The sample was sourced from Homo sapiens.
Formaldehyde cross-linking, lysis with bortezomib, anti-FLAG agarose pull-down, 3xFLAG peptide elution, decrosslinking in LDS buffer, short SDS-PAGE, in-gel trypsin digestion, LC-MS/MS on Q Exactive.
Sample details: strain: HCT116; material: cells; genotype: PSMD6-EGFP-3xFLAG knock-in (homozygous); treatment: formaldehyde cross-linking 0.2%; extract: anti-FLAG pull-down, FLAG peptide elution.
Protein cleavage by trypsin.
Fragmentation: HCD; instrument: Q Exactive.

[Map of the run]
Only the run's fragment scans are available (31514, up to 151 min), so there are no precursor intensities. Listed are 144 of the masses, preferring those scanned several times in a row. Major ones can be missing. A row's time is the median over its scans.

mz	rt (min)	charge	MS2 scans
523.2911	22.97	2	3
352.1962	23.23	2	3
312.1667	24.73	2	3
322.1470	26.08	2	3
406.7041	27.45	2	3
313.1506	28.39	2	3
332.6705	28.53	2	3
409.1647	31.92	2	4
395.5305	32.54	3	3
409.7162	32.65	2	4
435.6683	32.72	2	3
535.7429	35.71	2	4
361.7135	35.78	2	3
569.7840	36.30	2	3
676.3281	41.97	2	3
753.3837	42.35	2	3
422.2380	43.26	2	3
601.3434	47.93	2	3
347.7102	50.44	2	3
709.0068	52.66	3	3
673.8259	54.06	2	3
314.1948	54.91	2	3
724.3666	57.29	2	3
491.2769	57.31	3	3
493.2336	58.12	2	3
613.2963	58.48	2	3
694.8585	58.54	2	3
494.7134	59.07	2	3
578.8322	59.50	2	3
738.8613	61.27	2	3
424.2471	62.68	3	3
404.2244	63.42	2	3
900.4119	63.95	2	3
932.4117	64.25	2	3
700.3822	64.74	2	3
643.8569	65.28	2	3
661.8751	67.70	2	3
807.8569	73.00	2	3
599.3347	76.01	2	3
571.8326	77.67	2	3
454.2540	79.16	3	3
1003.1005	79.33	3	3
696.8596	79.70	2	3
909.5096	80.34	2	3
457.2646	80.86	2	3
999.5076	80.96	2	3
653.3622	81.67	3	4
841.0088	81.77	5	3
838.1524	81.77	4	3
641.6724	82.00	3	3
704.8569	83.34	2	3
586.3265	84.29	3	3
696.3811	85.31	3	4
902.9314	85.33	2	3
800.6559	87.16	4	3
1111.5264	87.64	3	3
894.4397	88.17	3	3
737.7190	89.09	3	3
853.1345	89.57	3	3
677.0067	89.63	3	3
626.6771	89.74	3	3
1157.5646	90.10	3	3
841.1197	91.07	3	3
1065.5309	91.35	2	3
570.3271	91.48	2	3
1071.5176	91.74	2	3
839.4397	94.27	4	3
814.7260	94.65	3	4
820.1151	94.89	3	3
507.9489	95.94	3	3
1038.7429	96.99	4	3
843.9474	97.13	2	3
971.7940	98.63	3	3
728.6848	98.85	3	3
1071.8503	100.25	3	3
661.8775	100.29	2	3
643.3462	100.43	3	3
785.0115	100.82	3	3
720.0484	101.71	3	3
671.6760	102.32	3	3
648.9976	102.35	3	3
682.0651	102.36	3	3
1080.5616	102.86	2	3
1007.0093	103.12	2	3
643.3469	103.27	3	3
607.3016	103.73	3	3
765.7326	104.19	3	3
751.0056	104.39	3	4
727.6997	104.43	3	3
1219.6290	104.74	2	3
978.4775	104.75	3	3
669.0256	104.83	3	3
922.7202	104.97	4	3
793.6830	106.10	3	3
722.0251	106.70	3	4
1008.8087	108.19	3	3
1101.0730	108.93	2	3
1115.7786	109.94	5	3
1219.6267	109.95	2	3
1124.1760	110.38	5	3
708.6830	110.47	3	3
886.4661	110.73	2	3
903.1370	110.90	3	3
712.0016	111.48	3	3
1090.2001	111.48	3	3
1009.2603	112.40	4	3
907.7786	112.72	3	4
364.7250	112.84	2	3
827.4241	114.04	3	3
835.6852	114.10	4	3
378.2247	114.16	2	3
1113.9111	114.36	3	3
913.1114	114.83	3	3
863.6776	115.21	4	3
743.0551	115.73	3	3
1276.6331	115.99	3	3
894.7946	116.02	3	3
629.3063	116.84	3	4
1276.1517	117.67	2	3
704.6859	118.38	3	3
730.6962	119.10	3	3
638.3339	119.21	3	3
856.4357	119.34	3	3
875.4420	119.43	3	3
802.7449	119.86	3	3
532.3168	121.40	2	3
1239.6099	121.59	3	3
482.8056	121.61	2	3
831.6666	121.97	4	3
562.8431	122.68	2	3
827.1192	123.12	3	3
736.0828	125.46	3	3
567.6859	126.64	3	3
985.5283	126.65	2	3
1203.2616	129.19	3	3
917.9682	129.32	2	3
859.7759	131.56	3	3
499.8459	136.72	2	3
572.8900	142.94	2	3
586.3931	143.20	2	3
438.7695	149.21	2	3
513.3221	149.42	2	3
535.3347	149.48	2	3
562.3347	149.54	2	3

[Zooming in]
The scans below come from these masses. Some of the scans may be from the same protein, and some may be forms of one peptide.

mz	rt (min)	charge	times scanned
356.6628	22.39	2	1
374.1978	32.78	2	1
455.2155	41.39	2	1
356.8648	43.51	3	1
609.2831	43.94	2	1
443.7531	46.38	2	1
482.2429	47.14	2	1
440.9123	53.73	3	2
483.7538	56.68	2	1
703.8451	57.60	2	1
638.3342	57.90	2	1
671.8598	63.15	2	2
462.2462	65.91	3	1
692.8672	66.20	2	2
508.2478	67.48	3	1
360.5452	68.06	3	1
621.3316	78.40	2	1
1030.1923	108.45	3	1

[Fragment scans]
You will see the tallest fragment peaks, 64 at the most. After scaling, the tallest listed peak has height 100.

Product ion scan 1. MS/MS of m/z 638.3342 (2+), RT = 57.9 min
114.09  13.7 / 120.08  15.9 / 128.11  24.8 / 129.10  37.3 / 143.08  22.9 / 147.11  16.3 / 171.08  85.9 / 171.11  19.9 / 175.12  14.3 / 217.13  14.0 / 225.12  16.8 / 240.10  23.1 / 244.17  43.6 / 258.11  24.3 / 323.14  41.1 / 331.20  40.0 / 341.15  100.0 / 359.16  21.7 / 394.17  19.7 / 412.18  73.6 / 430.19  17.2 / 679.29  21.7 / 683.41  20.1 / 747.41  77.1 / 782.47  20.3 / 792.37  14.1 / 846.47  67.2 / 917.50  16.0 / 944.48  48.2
Best match: [+26.0157]-SGSTAVGVM[+15.9949]ISPK - 85%; none of these - 15%
Source protein: Protein phosphatase 1B (PPM1B, O75688)
Peak labels:
ion	m/z
b4-H2O	341.15
b2	171.08
y7	747.41
b5-H2O	412.18
y8	846.47
y2	244.17
y3	331.20
y1-H2O	129.10
b3	258.11
b3-H2O	240.10
a2	143.08
b4	359.16
y8-CH4SO	782.47
y7-CH4SO	683.41
internal-AV	171.11
b5	430.19
y1	147.11

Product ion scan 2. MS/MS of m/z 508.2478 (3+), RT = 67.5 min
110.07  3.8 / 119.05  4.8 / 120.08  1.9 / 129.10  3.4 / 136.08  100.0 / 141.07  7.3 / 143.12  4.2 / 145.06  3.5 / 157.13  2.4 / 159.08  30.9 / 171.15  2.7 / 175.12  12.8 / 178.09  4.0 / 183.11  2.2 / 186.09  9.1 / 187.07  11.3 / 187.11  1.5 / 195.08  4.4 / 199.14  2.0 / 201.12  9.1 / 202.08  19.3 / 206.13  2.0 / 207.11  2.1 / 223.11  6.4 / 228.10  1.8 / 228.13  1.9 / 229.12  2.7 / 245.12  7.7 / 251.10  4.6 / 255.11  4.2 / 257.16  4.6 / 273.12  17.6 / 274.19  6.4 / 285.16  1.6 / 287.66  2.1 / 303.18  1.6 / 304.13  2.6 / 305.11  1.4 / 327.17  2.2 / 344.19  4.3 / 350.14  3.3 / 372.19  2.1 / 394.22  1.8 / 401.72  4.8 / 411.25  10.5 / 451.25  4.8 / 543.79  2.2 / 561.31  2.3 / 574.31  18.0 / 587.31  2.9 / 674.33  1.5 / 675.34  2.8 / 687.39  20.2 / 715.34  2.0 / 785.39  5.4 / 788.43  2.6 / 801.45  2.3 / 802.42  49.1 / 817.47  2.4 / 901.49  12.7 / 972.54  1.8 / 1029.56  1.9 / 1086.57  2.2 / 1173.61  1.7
Best match: DAYSGGSVDLFHVR - 99%
Source protein: Proteasome subunit beta type-11 (PSMB11, A5LHX3)
Peak labels:
ion	m/z
immonium Y	136.08
a2	159.08
internal-SGG	202.08
y1	175.12
b2	187.07
y3	411.25
internal-DL-CO	201.12
y2	274.19
internal-YS-CO	223.11
y2-NH3	257.16
internal-YS	251.10
immonium H	110.07
internal-SG	145.06
b3	350.14
y11²⁺	587.31
internal-DL	229.12
y10²⁺	543.79
y10	1086.57
y3²⁺	206.13
y9	1029.56
immonium F	120.08
y3-NH3	394.22
y8	972.54
y11	1173.61
internal-SV	187.11

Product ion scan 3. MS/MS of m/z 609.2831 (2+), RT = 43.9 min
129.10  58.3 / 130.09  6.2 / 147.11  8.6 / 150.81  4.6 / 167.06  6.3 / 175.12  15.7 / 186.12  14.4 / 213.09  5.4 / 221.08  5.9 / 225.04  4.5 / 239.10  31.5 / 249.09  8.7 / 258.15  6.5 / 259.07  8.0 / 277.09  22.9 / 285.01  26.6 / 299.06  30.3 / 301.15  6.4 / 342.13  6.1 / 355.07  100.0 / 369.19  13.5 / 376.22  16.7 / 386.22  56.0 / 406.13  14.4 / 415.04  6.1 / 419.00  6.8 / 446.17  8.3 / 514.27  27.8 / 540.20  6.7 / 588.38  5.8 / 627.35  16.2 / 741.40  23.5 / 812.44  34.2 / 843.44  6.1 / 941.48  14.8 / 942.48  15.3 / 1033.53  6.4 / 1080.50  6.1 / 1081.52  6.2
Best match: M[+15.9949]EEANIQPNR - 99%
Source protein: Leucine-rich PPR motif-containing protein, mitochondrial (LRPPRC, P42704)
Peak labels:
ion	m/z
y3	386.22
y7	812.44
y4	514.27
y6	741.40
b2	277.09
y5	627.35
y1	175.12
y8 isotope	942.48
y8	941.48
b3	406.13
y3-NH3	369.19
a2	249.09
b2-H2O	259.07
b3-CH4SO	342.13
b2-CH4SO	213.09
Probable second peptide in the scan: GKDC[+57.0215]AVIVTQK, 2+, precursor 609.83. Ions: y1 147.11, b2 186.12, b3 301.15, y3 376.22, b8 843.44, y9 1033.53

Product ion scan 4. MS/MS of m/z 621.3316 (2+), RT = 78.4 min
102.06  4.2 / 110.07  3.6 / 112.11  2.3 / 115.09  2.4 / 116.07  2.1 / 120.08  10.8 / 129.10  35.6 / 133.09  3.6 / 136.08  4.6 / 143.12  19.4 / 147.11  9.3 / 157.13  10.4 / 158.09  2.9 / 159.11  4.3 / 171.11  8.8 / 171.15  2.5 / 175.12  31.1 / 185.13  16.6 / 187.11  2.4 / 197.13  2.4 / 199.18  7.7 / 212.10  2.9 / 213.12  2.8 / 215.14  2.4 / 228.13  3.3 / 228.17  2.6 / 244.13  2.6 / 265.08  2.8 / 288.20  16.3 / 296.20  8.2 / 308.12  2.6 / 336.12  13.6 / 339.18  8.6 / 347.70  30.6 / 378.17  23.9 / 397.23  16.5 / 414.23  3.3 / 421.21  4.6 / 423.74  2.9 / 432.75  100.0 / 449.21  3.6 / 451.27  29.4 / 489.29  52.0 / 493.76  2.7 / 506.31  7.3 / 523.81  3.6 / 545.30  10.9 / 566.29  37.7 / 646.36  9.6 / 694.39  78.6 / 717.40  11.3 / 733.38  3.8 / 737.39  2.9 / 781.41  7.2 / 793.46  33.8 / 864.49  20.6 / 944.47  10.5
Best match: no confident match

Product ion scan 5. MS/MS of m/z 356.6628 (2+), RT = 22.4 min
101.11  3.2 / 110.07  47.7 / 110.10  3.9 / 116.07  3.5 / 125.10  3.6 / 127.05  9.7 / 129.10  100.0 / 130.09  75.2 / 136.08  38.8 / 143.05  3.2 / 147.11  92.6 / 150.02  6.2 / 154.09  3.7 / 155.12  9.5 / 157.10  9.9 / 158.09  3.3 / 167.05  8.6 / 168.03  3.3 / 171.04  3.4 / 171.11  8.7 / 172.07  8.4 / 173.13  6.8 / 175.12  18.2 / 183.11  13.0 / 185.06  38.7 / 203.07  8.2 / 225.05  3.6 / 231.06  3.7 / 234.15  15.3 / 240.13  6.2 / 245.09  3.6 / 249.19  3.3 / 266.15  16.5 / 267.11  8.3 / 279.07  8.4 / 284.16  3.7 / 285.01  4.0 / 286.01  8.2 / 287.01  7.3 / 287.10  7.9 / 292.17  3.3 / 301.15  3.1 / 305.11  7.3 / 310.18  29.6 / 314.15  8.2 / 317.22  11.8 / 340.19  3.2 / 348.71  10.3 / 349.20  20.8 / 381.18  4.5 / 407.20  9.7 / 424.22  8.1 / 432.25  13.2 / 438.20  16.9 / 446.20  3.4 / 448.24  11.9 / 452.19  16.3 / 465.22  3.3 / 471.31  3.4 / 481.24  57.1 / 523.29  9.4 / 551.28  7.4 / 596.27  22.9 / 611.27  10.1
Best match: no confident match

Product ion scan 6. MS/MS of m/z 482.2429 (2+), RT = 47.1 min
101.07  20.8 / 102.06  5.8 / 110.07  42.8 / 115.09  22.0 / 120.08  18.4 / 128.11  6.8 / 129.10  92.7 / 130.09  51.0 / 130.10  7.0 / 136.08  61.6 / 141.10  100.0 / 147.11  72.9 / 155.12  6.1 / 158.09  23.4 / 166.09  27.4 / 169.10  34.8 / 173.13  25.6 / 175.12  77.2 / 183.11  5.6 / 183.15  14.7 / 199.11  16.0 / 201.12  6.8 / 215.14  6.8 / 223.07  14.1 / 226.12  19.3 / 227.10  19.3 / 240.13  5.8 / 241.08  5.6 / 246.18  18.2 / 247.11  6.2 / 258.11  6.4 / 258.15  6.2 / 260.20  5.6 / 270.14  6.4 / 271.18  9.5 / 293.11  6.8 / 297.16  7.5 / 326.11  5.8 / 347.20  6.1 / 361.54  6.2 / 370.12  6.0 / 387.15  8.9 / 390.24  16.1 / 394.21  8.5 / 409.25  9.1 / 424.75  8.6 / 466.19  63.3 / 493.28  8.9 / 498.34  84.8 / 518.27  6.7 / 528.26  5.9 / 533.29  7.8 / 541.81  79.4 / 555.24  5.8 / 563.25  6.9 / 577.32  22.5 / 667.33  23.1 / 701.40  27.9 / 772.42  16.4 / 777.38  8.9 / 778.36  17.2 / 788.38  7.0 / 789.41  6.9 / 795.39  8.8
Best match: [+26.0157]-AAQEEYVK - 85%; none of these - 15%
Source protein: Fructose-bisphosphate aldolase A (ALDOA, P04075)
Peak labels:
ion	m/z
a2	141.10
y1-H2O	129.10
y1	147.11
immonium Y	136.08
y1-NH3	130.09
b2	169.10
y5	667.33
immonium Q	101.07
y2	246.18
y6-NH3	778.36
y3	409.25
internal-QEE	387.15
y6-H2O	777.38
y6	795.39
b3	297.16
b5	555.24
immonium E	102.06

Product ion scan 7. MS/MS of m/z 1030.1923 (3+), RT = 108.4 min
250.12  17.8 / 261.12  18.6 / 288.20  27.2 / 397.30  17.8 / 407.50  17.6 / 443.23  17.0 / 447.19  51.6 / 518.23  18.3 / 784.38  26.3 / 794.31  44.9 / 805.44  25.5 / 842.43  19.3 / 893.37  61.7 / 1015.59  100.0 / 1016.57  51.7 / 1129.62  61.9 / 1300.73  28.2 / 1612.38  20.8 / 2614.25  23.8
Best match: [+42.0106]-AFADAM[+15.9949]EVIPSTLAENAGLNPISTVTELR - 40%; none of these - 60%
Source protein: T-complex protein 1 subunit delta (CCT4, P50991), if the peptide is right
Peak labels:
ion	m/z
y9	1015.59
y10	1129.62
b8	893.37
b4	447.19
b7	794.31
y2	288.20
y7	805.44
b2	261.12
b5	518.23

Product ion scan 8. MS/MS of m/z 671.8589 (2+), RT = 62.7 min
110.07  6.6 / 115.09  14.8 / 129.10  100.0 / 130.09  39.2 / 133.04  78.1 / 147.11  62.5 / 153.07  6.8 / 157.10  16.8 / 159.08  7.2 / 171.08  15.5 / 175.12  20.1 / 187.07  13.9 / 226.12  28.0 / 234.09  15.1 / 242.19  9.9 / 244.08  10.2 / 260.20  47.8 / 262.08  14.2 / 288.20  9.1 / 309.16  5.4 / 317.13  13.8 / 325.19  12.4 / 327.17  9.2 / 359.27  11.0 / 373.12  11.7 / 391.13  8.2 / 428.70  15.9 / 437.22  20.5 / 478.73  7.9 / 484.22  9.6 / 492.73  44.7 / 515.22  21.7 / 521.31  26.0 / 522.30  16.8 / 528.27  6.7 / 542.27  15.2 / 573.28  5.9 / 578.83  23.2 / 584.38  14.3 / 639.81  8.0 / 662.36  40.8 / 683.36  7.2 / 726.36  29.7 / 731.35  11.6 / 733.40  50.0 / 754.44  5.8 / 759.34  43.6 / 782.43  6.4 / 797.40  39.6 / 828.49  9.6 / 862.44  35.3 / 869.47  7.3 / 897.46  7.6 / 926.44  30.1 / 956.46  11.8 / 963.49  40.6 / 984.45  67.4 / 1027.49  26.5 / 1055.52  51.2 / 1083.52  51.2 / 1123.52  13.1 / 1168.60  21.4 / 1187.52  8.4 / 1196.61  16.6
Best match: ADDGRPFPQVIK - 99%
Source protein: Fructose-bisphosphate aldolase A (ALDOA, P04075)
Peak labels:
ion	m/z
y1-H2O	129.10
b9	984.45
y1	147.11
a10	1055.52
b10	1083.52
y2	260.20
b9²⁺	492.73
b7	759.34
y1-NH3	130.09
y9²⁺	521.31
y10²⁺	578.83
b5	515.22
a11	1168.60
b11	1196.61
b8²⁺	428.70
b10²⁺	542.27
y5	584.38
b2	187.07
internal-PQV	325.19
a9	956.46
a7	731.35
y2-H2O	242.19
y7	828.49
b9-NH3²⁺	484.22
a2	159.08

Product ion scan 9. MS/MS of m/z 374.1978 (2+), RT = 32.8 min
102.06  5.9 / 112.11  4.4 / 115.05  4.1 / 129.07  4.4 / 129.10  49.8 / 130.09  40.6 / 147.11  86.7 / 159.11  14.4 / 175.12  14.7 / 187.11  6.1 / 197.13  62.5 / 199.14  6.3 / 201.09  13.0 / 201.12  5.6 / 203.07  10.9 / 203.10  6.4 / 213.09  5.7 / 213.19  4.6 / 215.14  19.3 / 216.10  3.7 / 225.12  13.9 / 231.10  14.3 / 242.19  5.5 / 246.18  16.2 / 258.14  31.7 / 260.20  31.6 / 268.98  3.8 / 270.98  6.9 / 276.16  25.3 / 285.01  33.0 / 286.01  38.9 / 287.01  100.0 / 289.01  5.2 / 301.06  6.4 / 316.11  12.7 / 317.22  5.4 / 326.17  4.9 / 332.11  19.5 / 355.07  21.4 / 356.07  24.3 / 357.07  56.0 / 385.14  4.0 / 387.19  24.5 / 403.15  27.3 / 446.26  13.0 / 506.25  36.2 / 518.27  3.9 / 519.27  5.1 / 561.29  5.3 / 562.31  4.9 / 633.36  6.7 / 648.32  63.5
Best match: VSDEAVK - 99%
Source protein: Protein phosphatase 1B (PPM1B, O75688)
Peak labels:
ion	m/z
y1	147.11
y6	648.32
y1-H2O	129.10
y1-NH3	130.09
internal-SDEA	403.15
internal-SDE	332.11
y2	246.18
a2	159.11
y4	446.26
internal-DEA	316.11
b2	187.11
immonium E	102.06
y3	317.22
y5	561.29

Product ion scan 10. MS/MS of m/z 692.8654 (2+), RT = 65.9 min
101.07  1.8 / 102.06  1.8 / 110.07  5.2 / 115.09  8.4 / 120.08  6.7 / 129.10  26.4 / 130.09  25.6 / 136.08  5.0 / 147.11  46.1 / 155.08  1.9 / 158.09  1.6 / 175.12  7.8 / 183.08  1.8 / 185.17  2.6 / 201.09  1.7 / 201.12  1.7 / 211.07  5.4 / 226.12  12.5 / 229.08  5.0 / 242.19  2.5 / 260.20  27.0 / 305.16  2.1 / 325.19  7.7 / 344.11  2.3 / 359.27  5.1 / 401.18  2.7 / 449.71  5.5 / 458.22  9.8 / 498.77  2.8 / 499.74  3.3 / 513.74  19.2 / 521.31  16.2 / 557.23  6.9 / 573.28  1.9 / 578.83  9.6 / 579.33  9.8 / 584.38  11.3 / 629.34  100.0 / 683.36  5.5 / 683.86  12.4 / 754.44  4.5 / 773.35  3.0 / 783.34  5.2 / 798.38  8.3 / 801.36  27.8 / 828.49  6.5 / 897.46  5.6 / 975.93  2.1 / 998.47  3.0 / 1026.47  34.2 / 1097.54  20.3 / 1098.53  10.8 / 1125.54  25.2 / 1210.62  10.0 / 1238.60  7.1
Against scan 8, this peptide measures about 42.01 Da heavier. Shared peaks include that scan's y1, y2, y5, y7, y9²⁺ and y10²⁺. Shifted by that mass, divided by the ion's charge: that scan's b2 to 229.08, b5 to 557.23, b7 to 801.36, b8²⁺ to 449.71, b9 to 1026.47.
Best match: [+42.0106]-ADDGRPFPQVIK - 80%; none of these - 20%
Source protein: Fructose-bisphosphate aldolase A (ALDOA, P04075), if the peptide is right
Peak labels:
ion	m/z
y1	147.11
b9	1026.47
b7	801.36
y2	260.20
y1-H2O	129.10
y1-NH3	130.09
b10	1125.54
a10	1097.54
b9²⁺	513.74
y9²⁺	521.31
internal-PQ	226.12
precursor-H2O²⁺	683.86
y5	584.38
a11	1210.62
y10²⁺ isotope	579.33
y10²⁺	578.83
internal-PQV	325.19
b11	1238.60
b5	557.23
immonium F	120.08
y7	828.49
b8²⁺	449.71
b2-H2O	211.07
b7-H2O	783.34
y3	359.27
b2	229.08
a9	998.47
a7	773.35
b7²⁺	401.18
y2-H2O	242.19
b3	344.11
immonium Q	101.07
a2	201.09

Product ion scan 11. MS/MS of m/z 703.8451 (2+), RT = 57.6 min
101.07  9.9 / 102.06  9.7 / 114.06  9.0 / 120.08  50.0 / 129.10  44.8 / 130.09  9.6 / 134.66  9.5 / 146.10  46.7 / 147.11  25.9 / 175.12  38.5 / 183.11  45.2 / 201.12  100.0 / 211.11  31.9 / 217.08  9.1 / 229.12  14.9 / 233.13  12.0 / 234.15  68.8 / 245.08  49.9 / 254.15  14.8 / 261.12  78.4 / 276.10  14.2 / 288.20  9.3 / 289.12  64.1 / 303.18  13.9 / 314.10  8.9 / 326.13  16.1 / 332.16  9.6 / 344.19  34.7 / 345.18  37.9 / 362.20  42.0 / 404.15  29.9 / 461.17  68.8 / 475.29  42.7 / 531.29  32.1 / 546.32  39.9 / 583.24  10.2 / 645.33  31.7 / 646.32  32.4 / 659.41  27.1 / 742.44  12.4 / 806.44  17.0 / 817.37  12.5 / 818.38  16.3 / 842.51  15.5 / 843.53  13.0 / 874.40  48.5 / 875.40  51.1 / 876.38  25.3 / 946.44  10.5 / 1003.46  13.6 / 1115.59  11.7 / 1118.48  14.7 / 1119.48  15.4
Best match: EVDEQM[+15.9949]LAIQSK - 99%
Source protein: Tubulin beta-3 chain (TUBB3, Q13509) (or a close relative)
Peak labels:
ion	m/z
a2	201.12
y2	234.15
y1-H2O	129.10
y4	475.29
y3	362.20
y5	546.32
y3-NH3	345.18
y3-H2O	344.19
b2-H2O	211.11
y6	659.41
y1	147.11
y7	806.44
b3-H2O	326.13
b2	229.12
b5-H2O	583.24
immonium Q	101.07
a1	102.06
internal-M[+15.9949]LA	332.16
y1-NH3	130.09

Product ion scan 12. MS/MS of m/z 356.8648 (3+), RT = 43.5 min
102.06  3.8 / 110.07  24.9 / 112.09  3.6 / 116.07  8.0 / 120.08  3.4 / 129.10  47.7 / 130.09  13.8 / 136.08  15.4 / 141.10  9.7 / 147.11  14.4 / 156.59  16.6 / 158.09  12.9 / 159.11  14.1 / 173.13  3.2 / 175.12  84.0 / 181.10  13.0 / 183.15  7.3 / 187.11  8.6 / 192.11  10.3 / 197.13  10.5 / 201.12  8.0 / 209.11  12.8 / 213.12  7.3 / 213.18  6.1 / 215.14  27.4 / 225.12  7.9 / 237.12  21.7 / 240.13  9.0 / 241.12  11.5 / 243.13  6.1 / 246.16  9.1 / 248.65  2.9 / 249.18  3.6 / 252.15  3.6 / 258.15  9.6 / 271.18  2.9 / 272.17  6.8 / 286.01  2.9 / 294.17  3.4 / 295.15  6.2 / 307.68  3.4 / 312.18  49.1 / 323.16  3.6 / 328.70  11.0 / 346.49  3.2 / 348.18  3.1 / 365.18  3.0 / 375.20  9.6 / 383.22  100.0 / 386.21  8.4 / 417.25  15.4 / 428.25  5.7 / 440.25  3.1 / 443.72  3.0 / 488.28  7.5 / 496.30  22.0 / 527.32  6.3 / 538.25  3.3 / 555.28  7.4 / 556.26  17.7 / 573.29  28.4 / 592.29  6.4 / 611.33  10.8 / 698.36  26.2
Best match: KELSDIAHR - 99%
Source protein: Fructose-bisphosphate aldolase A (ALDOA, P04075)
Peak labels:
ion	m/z
y3	383.22
y1	175.12
y2	312.18
b5	573.29
internal-EL-CO	215.14
y6	698.36
immonium H	110.07
y4	496.30
b5-NH3	556.26
y2²⁺	156.59
y1-NH3	158.09
internal-AH	209.11
b2-NH3	241.12
y5	611.33
y3²⁺	192.11
b2	258.15
b2-H2O	240.13
internal-LS	201.12
internal-EL-H2O	225.12
b5-H2O	555.28
y2-NH3	295.15
internal-EL	243.13
immonium E	102.06
immonium R-NH3	112.09
y2-H2O	294.17
internal-LS-CO	173.13
b4-H2O	440.25
y4²⁺	248.65

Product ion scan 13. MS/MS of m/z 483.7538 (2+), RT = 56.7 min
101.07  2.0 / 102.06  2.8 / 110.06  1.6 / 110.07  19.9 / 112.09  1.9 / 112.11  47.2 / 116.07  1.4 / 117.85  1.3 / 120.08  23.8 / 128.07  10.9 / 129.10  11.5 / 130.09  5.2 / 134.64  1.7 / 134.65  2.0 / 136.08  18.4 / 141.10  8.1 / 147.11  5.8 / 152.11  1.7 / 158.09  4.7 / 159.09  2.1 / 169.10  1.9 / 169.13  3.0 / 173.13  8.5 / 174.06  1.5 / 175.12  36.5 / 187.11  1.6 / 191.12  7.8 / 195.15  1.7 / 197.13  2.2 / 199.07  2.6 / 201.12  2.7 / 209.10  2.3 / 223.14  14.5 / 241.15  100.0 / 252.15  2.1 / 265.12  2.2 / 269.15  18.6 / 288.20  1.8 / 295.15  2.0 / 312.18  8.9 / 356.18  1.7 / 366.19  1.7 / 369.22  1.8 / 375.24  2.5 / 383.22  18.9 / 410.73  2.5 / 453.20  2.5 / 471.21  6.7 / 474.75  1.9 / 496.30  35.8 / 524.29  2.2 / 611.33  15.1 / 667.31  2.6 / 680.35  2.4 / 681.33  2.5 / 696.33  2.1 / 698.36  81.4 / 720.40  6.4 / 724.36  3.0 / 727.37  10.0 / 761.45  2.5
Compared with scan 12, this peptide measures about 102.08 Da lighter. Shared peaks include scan 12's y1, y2, y3, y4, y5 and y6. Shifted by that mass: scan 12's b5 to 471.21 (b4 here).
Best match: [+26.0157]-ELSDIAHR - 85%; none of these - 15%
Source protein: Fructose-bisphosphate aldolase A (ALDOA, P04075)
Peak labels:
ion	m/z
a2	241.15
y6	698.36
y1	175.12
y4	496.30
immonium H	110.07
y3	383.22
b2	269.15
y5	611.33
a1	128.07
y2	312.18
internal-LS-CO	173.13
b4	471.21
y1-NH3	158.09
immonium E	102.06
internal-LS	201.12
y6-NH3	681.33
b4-H2O	453.20
y6-H2O	680.35
internal-AH	209.10
y2-NH3	295.15
immonium R-NH3	112.09
precursor-H2O²⁺	474.75
b3	356.18
y3-NH3	366.19

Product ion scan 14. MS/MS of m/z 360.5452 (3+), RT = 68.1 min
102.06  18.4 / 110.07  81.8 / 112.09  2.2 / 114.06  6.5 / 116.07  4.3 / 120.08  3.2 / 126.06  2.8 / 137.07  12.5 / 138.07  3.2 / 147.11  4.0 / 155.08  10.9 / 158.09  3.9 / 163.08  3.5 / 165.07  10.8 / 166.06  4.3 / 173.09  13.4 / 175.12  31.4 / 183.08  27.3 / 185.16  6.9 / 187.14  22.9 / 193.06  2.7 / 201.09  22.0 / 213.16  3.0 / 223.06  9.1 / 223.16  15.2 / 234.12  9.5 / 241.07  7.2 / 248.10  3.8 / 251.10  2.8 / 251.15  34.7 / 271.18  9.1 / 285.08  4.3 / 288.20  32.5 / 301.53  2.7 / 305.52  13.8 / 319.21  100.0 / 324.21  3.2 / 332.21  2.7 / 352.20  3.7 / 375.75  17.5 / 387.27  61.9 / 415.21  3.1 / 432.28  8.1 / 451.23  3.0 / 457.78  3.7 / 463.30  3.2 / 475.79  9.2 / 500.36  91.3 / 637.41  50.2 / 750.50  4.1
Best match: TNNLSKKFK - 70%; none of these - 30%
Source protein: Dystonin (DST, Q03001), if the peptide is right
Peak labels:
ion	m/z
y5²⁺	319.21
y5	637.41
y6²⁺	375.75
y6	750.50
y1	147.11
immonium F	120.08

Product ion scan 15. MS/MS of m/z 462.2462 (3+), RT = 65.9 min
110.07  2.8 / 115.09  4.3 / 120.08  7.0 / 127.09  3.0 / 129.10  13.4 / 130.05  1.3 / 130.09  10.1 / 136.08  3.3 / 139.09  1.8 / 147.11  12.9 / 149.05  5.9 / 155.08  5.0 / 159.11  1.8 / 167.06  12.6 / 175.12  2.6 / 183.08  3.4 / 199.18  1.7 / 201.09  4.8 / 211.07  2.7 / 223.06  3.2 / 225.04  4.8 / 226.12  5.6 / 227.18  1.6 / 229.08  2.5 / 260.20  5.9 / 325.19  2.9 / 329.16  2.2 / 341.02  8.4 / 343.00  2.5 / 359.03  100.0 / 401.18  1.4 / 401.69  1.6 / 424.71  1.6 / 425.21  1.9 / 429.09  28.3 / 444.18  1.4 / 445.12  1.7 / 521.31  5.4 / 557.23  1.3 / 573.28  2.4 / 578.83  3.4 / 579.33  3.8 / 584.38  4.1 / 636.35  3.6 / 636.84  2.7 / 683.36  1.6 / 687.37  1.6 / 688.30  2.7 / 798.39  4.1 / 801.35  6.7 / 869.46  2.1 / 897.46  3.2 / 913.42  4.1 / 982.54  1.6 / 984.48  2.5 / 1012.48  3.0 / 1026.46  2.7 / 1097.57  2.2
Compared with scan 8, this peptide measures about 42.01 Da heavier. The peaks in common include that scan's y1, y2, y5, y9²⁺ and y10²⁺. Shifted by that mass: that scan's b2 to 229.08, b5 to 557.23, b7 to 801.35, b9 to 1026.46.
Best match: [+42.0106]-ADDGRPFPQVIK - 85%; none of these - 15%
Source protein: Fructose-bisphosphate aldolase A (ALDOA, P04075)
Peak labels:
ion	m/z
y1-H2O	129.10
y1	147.11
y1-NH3	130.09
immonium F	120.08
b7	801.35
y2	260.20
y9²⁺	521.31
a2	201.09
y5	584.38
y10²⁺ isotope	579.33
y11²⁺	636.35
y10²⁺	578.83
internal-PQV	325.19
b9	1026.46
b2-H2O	211.07
b2	229.08
internal-DGR	329.16
b7²⁺	401.18
internal-DDGR	444.18
b5	557.23

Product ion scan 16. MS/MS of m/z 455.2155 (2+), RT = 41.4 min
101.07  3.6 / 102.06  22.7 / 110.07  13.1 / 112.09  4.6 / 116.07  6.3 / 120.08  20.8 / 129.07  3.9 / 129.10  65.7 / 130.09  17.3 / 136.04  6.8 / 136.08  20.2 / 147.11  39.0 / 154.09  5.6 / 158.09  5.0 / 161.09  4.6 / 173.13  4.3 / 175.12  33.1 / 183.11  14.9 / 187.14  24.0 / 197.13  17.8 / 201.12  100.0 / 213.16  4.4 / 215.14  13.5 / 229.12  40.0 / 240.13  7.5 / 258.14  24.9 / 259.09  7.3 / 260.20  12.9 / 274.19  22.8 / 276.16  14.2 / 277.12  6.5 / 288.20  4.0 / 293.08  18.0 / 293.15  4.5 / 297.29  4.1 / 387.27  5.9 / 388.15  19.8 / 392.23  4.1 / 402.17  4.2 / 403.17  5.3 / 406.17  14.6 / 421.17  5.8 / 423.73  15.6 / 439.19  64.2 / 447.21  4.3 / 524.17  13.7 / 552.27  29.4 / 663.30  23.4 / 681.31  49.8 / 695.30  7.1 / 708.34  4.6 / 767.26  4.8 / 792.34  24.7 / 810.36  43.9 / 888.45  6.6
Best match: VEEIM[+31.9898]EK - 90%
Source protein: Protein phosphatase 1B (PPM1B, O75688)
Peak labels:
ion	m/z
a2	201.12
y1-H2O	129.10
y3	439.19
y5	681.31
y6	810.36
b2	229.12
y1	147.11
y4	552.27
y2-H2O	258.14
y6-H2O	792.34
y5-H2O	663.30
immonium E	102.06
internal-EIM[+31.9898]-H2O	388.15
internal-M[+31.9898]E	293.08
y1-NH3	130.09
internal-EIM[+31.9898]	406.17
y2	276.16
internal-EE	259.09
internal-IM[+31.9898]	277.12
y3-H2O	421.17

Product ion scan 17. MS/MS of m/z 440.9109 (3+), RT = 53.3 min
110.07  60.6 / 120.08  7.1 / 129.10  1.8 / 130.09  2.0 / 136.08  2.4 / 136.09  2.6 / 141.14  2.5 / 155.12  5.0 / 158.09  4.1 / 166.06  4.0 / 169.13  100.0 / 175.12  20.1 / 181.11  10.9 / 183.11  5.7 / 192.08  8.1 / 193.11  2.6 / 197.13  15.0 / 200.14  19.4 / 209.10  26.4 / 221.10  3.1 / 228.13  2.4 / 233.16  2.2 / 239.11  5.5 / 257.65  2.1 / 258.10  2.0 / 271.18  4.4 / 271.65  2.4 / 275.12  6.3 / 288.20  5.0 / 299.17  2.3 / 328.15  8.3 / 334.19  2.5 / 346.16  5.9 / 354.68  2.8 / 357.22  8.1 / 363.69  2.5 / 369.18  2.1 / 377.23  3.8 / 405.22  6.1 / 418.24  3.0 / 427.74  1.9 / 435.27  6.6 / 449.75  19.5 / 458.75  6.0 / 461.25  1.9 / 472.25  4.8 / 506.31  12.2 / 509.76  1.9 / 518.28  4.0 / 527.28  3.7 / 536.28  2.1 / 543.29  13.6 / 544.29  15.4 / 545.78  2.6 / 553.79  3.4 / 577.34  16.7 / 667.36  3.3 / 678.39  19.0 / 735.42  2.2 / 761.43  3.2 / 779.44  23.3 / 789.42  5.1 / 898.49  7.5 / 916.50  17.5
Best match: not identified

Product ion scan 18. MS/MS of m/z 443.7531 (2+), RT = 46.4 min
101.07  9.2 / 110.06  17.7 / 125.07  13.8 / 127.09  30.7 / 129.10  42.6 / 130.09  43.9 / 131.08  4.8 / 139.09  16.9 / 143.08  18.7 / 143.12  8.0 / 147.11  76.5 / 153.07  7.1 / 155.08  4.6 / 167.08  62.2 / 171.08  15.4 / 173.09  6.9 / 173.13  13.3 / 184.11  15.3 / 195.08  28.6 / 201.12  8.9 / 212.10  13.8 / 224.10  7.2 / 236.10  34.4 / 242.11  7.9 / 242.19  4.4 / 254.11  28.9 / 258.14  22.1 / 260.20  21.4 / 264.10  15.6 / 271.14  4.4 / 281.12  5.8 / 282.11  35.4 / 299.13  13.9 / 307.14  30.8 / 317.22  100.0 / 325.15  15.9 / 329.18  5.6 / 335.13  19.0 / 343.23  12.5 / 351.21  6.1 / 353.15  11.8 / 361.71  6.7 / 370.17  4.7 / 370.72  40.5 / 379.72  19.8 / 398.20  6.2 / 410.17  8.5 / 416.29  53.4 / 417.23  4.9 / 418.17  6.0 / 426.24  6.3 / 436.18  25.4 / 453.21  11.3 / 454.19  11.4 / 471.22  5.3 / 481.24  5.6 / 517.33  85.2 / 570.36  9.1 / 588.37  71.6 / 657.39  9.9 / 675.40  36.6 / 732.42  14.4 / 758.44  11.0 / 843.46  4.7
Best match: GSPGASLGIK - 60%; GPSGASLGIK - 25%; PGSGLTNIK - 10%
Source protein: Retroviral-like aspartic protease 1 (ASPRV1, Q53RT3), if the peptide is right
Peak labels (best match):
ion	m/z
y3	317.22
y5	517.33
y1	147.11
y6	588.37
y1-NH3	130.09
y1-H2O	129.10
internal-SLG	258.14
y2	260.20
b4	299.13
y6-H2O	570.36
b3	242.11
b3-H2O	224.10
internal-PGASL	426.24
b4-H2O	281.12
internal-GASL	329.18
b5	370.17
a4	271.14
y2-H2O	242.19

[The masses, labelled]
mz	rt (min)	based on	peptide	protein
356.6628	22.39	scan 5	not assigned	-
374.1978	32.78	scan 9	VSDEAVK	PPM1B
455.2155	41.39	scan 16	VEEIM[+31.9898]EK	PPM1B
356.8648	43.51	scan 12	KELSDIAHR	ALDOA
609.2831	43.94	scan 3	M[+15.9949]EEANIQPNR	LRPPRC
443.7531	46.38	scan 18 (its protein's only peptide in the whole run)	GSPGASLGIK (uncertain)	ASPRV1, if the peptide is right (rests on one peptide)
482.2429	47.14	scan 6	[+26.0157]-AAQEEYVK	ALDOA
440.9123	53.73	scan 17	not assigned	-
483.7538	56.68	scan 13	[+26.0157]-ELSDIAHR	ALDOA
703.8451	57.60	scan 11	EVDEQM[+15.9949]LAIQSK	TUBB3 (or a close relative)
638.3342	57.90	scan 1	[+26.0157]-SGSTAVGVM[+15.9949]ISPK	PPM1B
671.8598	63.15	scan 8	ADDGRPFPQVIK	ALDOA
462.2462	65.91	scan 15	[+42.0106]-ADDGRPFPQVIK	ALDOA
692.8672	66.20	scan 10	[+42.0106]-ADDGRPFPQVIK (uncertain)	ALDOA, if the peptide is right
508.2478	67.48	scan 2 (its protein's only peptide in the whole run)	DAYSGGSVDLFHVR	PSMB11 (rests on one peptide)
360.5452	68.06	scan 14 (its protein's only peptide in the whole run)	TNNLSKKFK (uncertain)	DST, if the peptide is right (rests on one peptide)
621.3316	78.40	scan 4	not assigned	-
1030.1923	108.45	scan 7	[+42.0106]-AFADAM[+15.9949]EVIPSTLAENAGLNPISTVTELR (only a guess)	CCT4, if the peptide is right

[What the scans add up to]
- Scans 1, 9 and 16: 3 peptides of Protein phosphatase 1B (PPM1B, O75688). These scans cover residues 130-142, 301-307 and 320-326 of its 479 residues.
- Scans 6, 8, 12, 13 and 15: 4 peptides of Fructose-bisphosphate aldolase A (ALDOA, P04075). These scans cover residues 14-22, 88-99 and 323-330 of its 364 residues. Scan 10 may belong here too.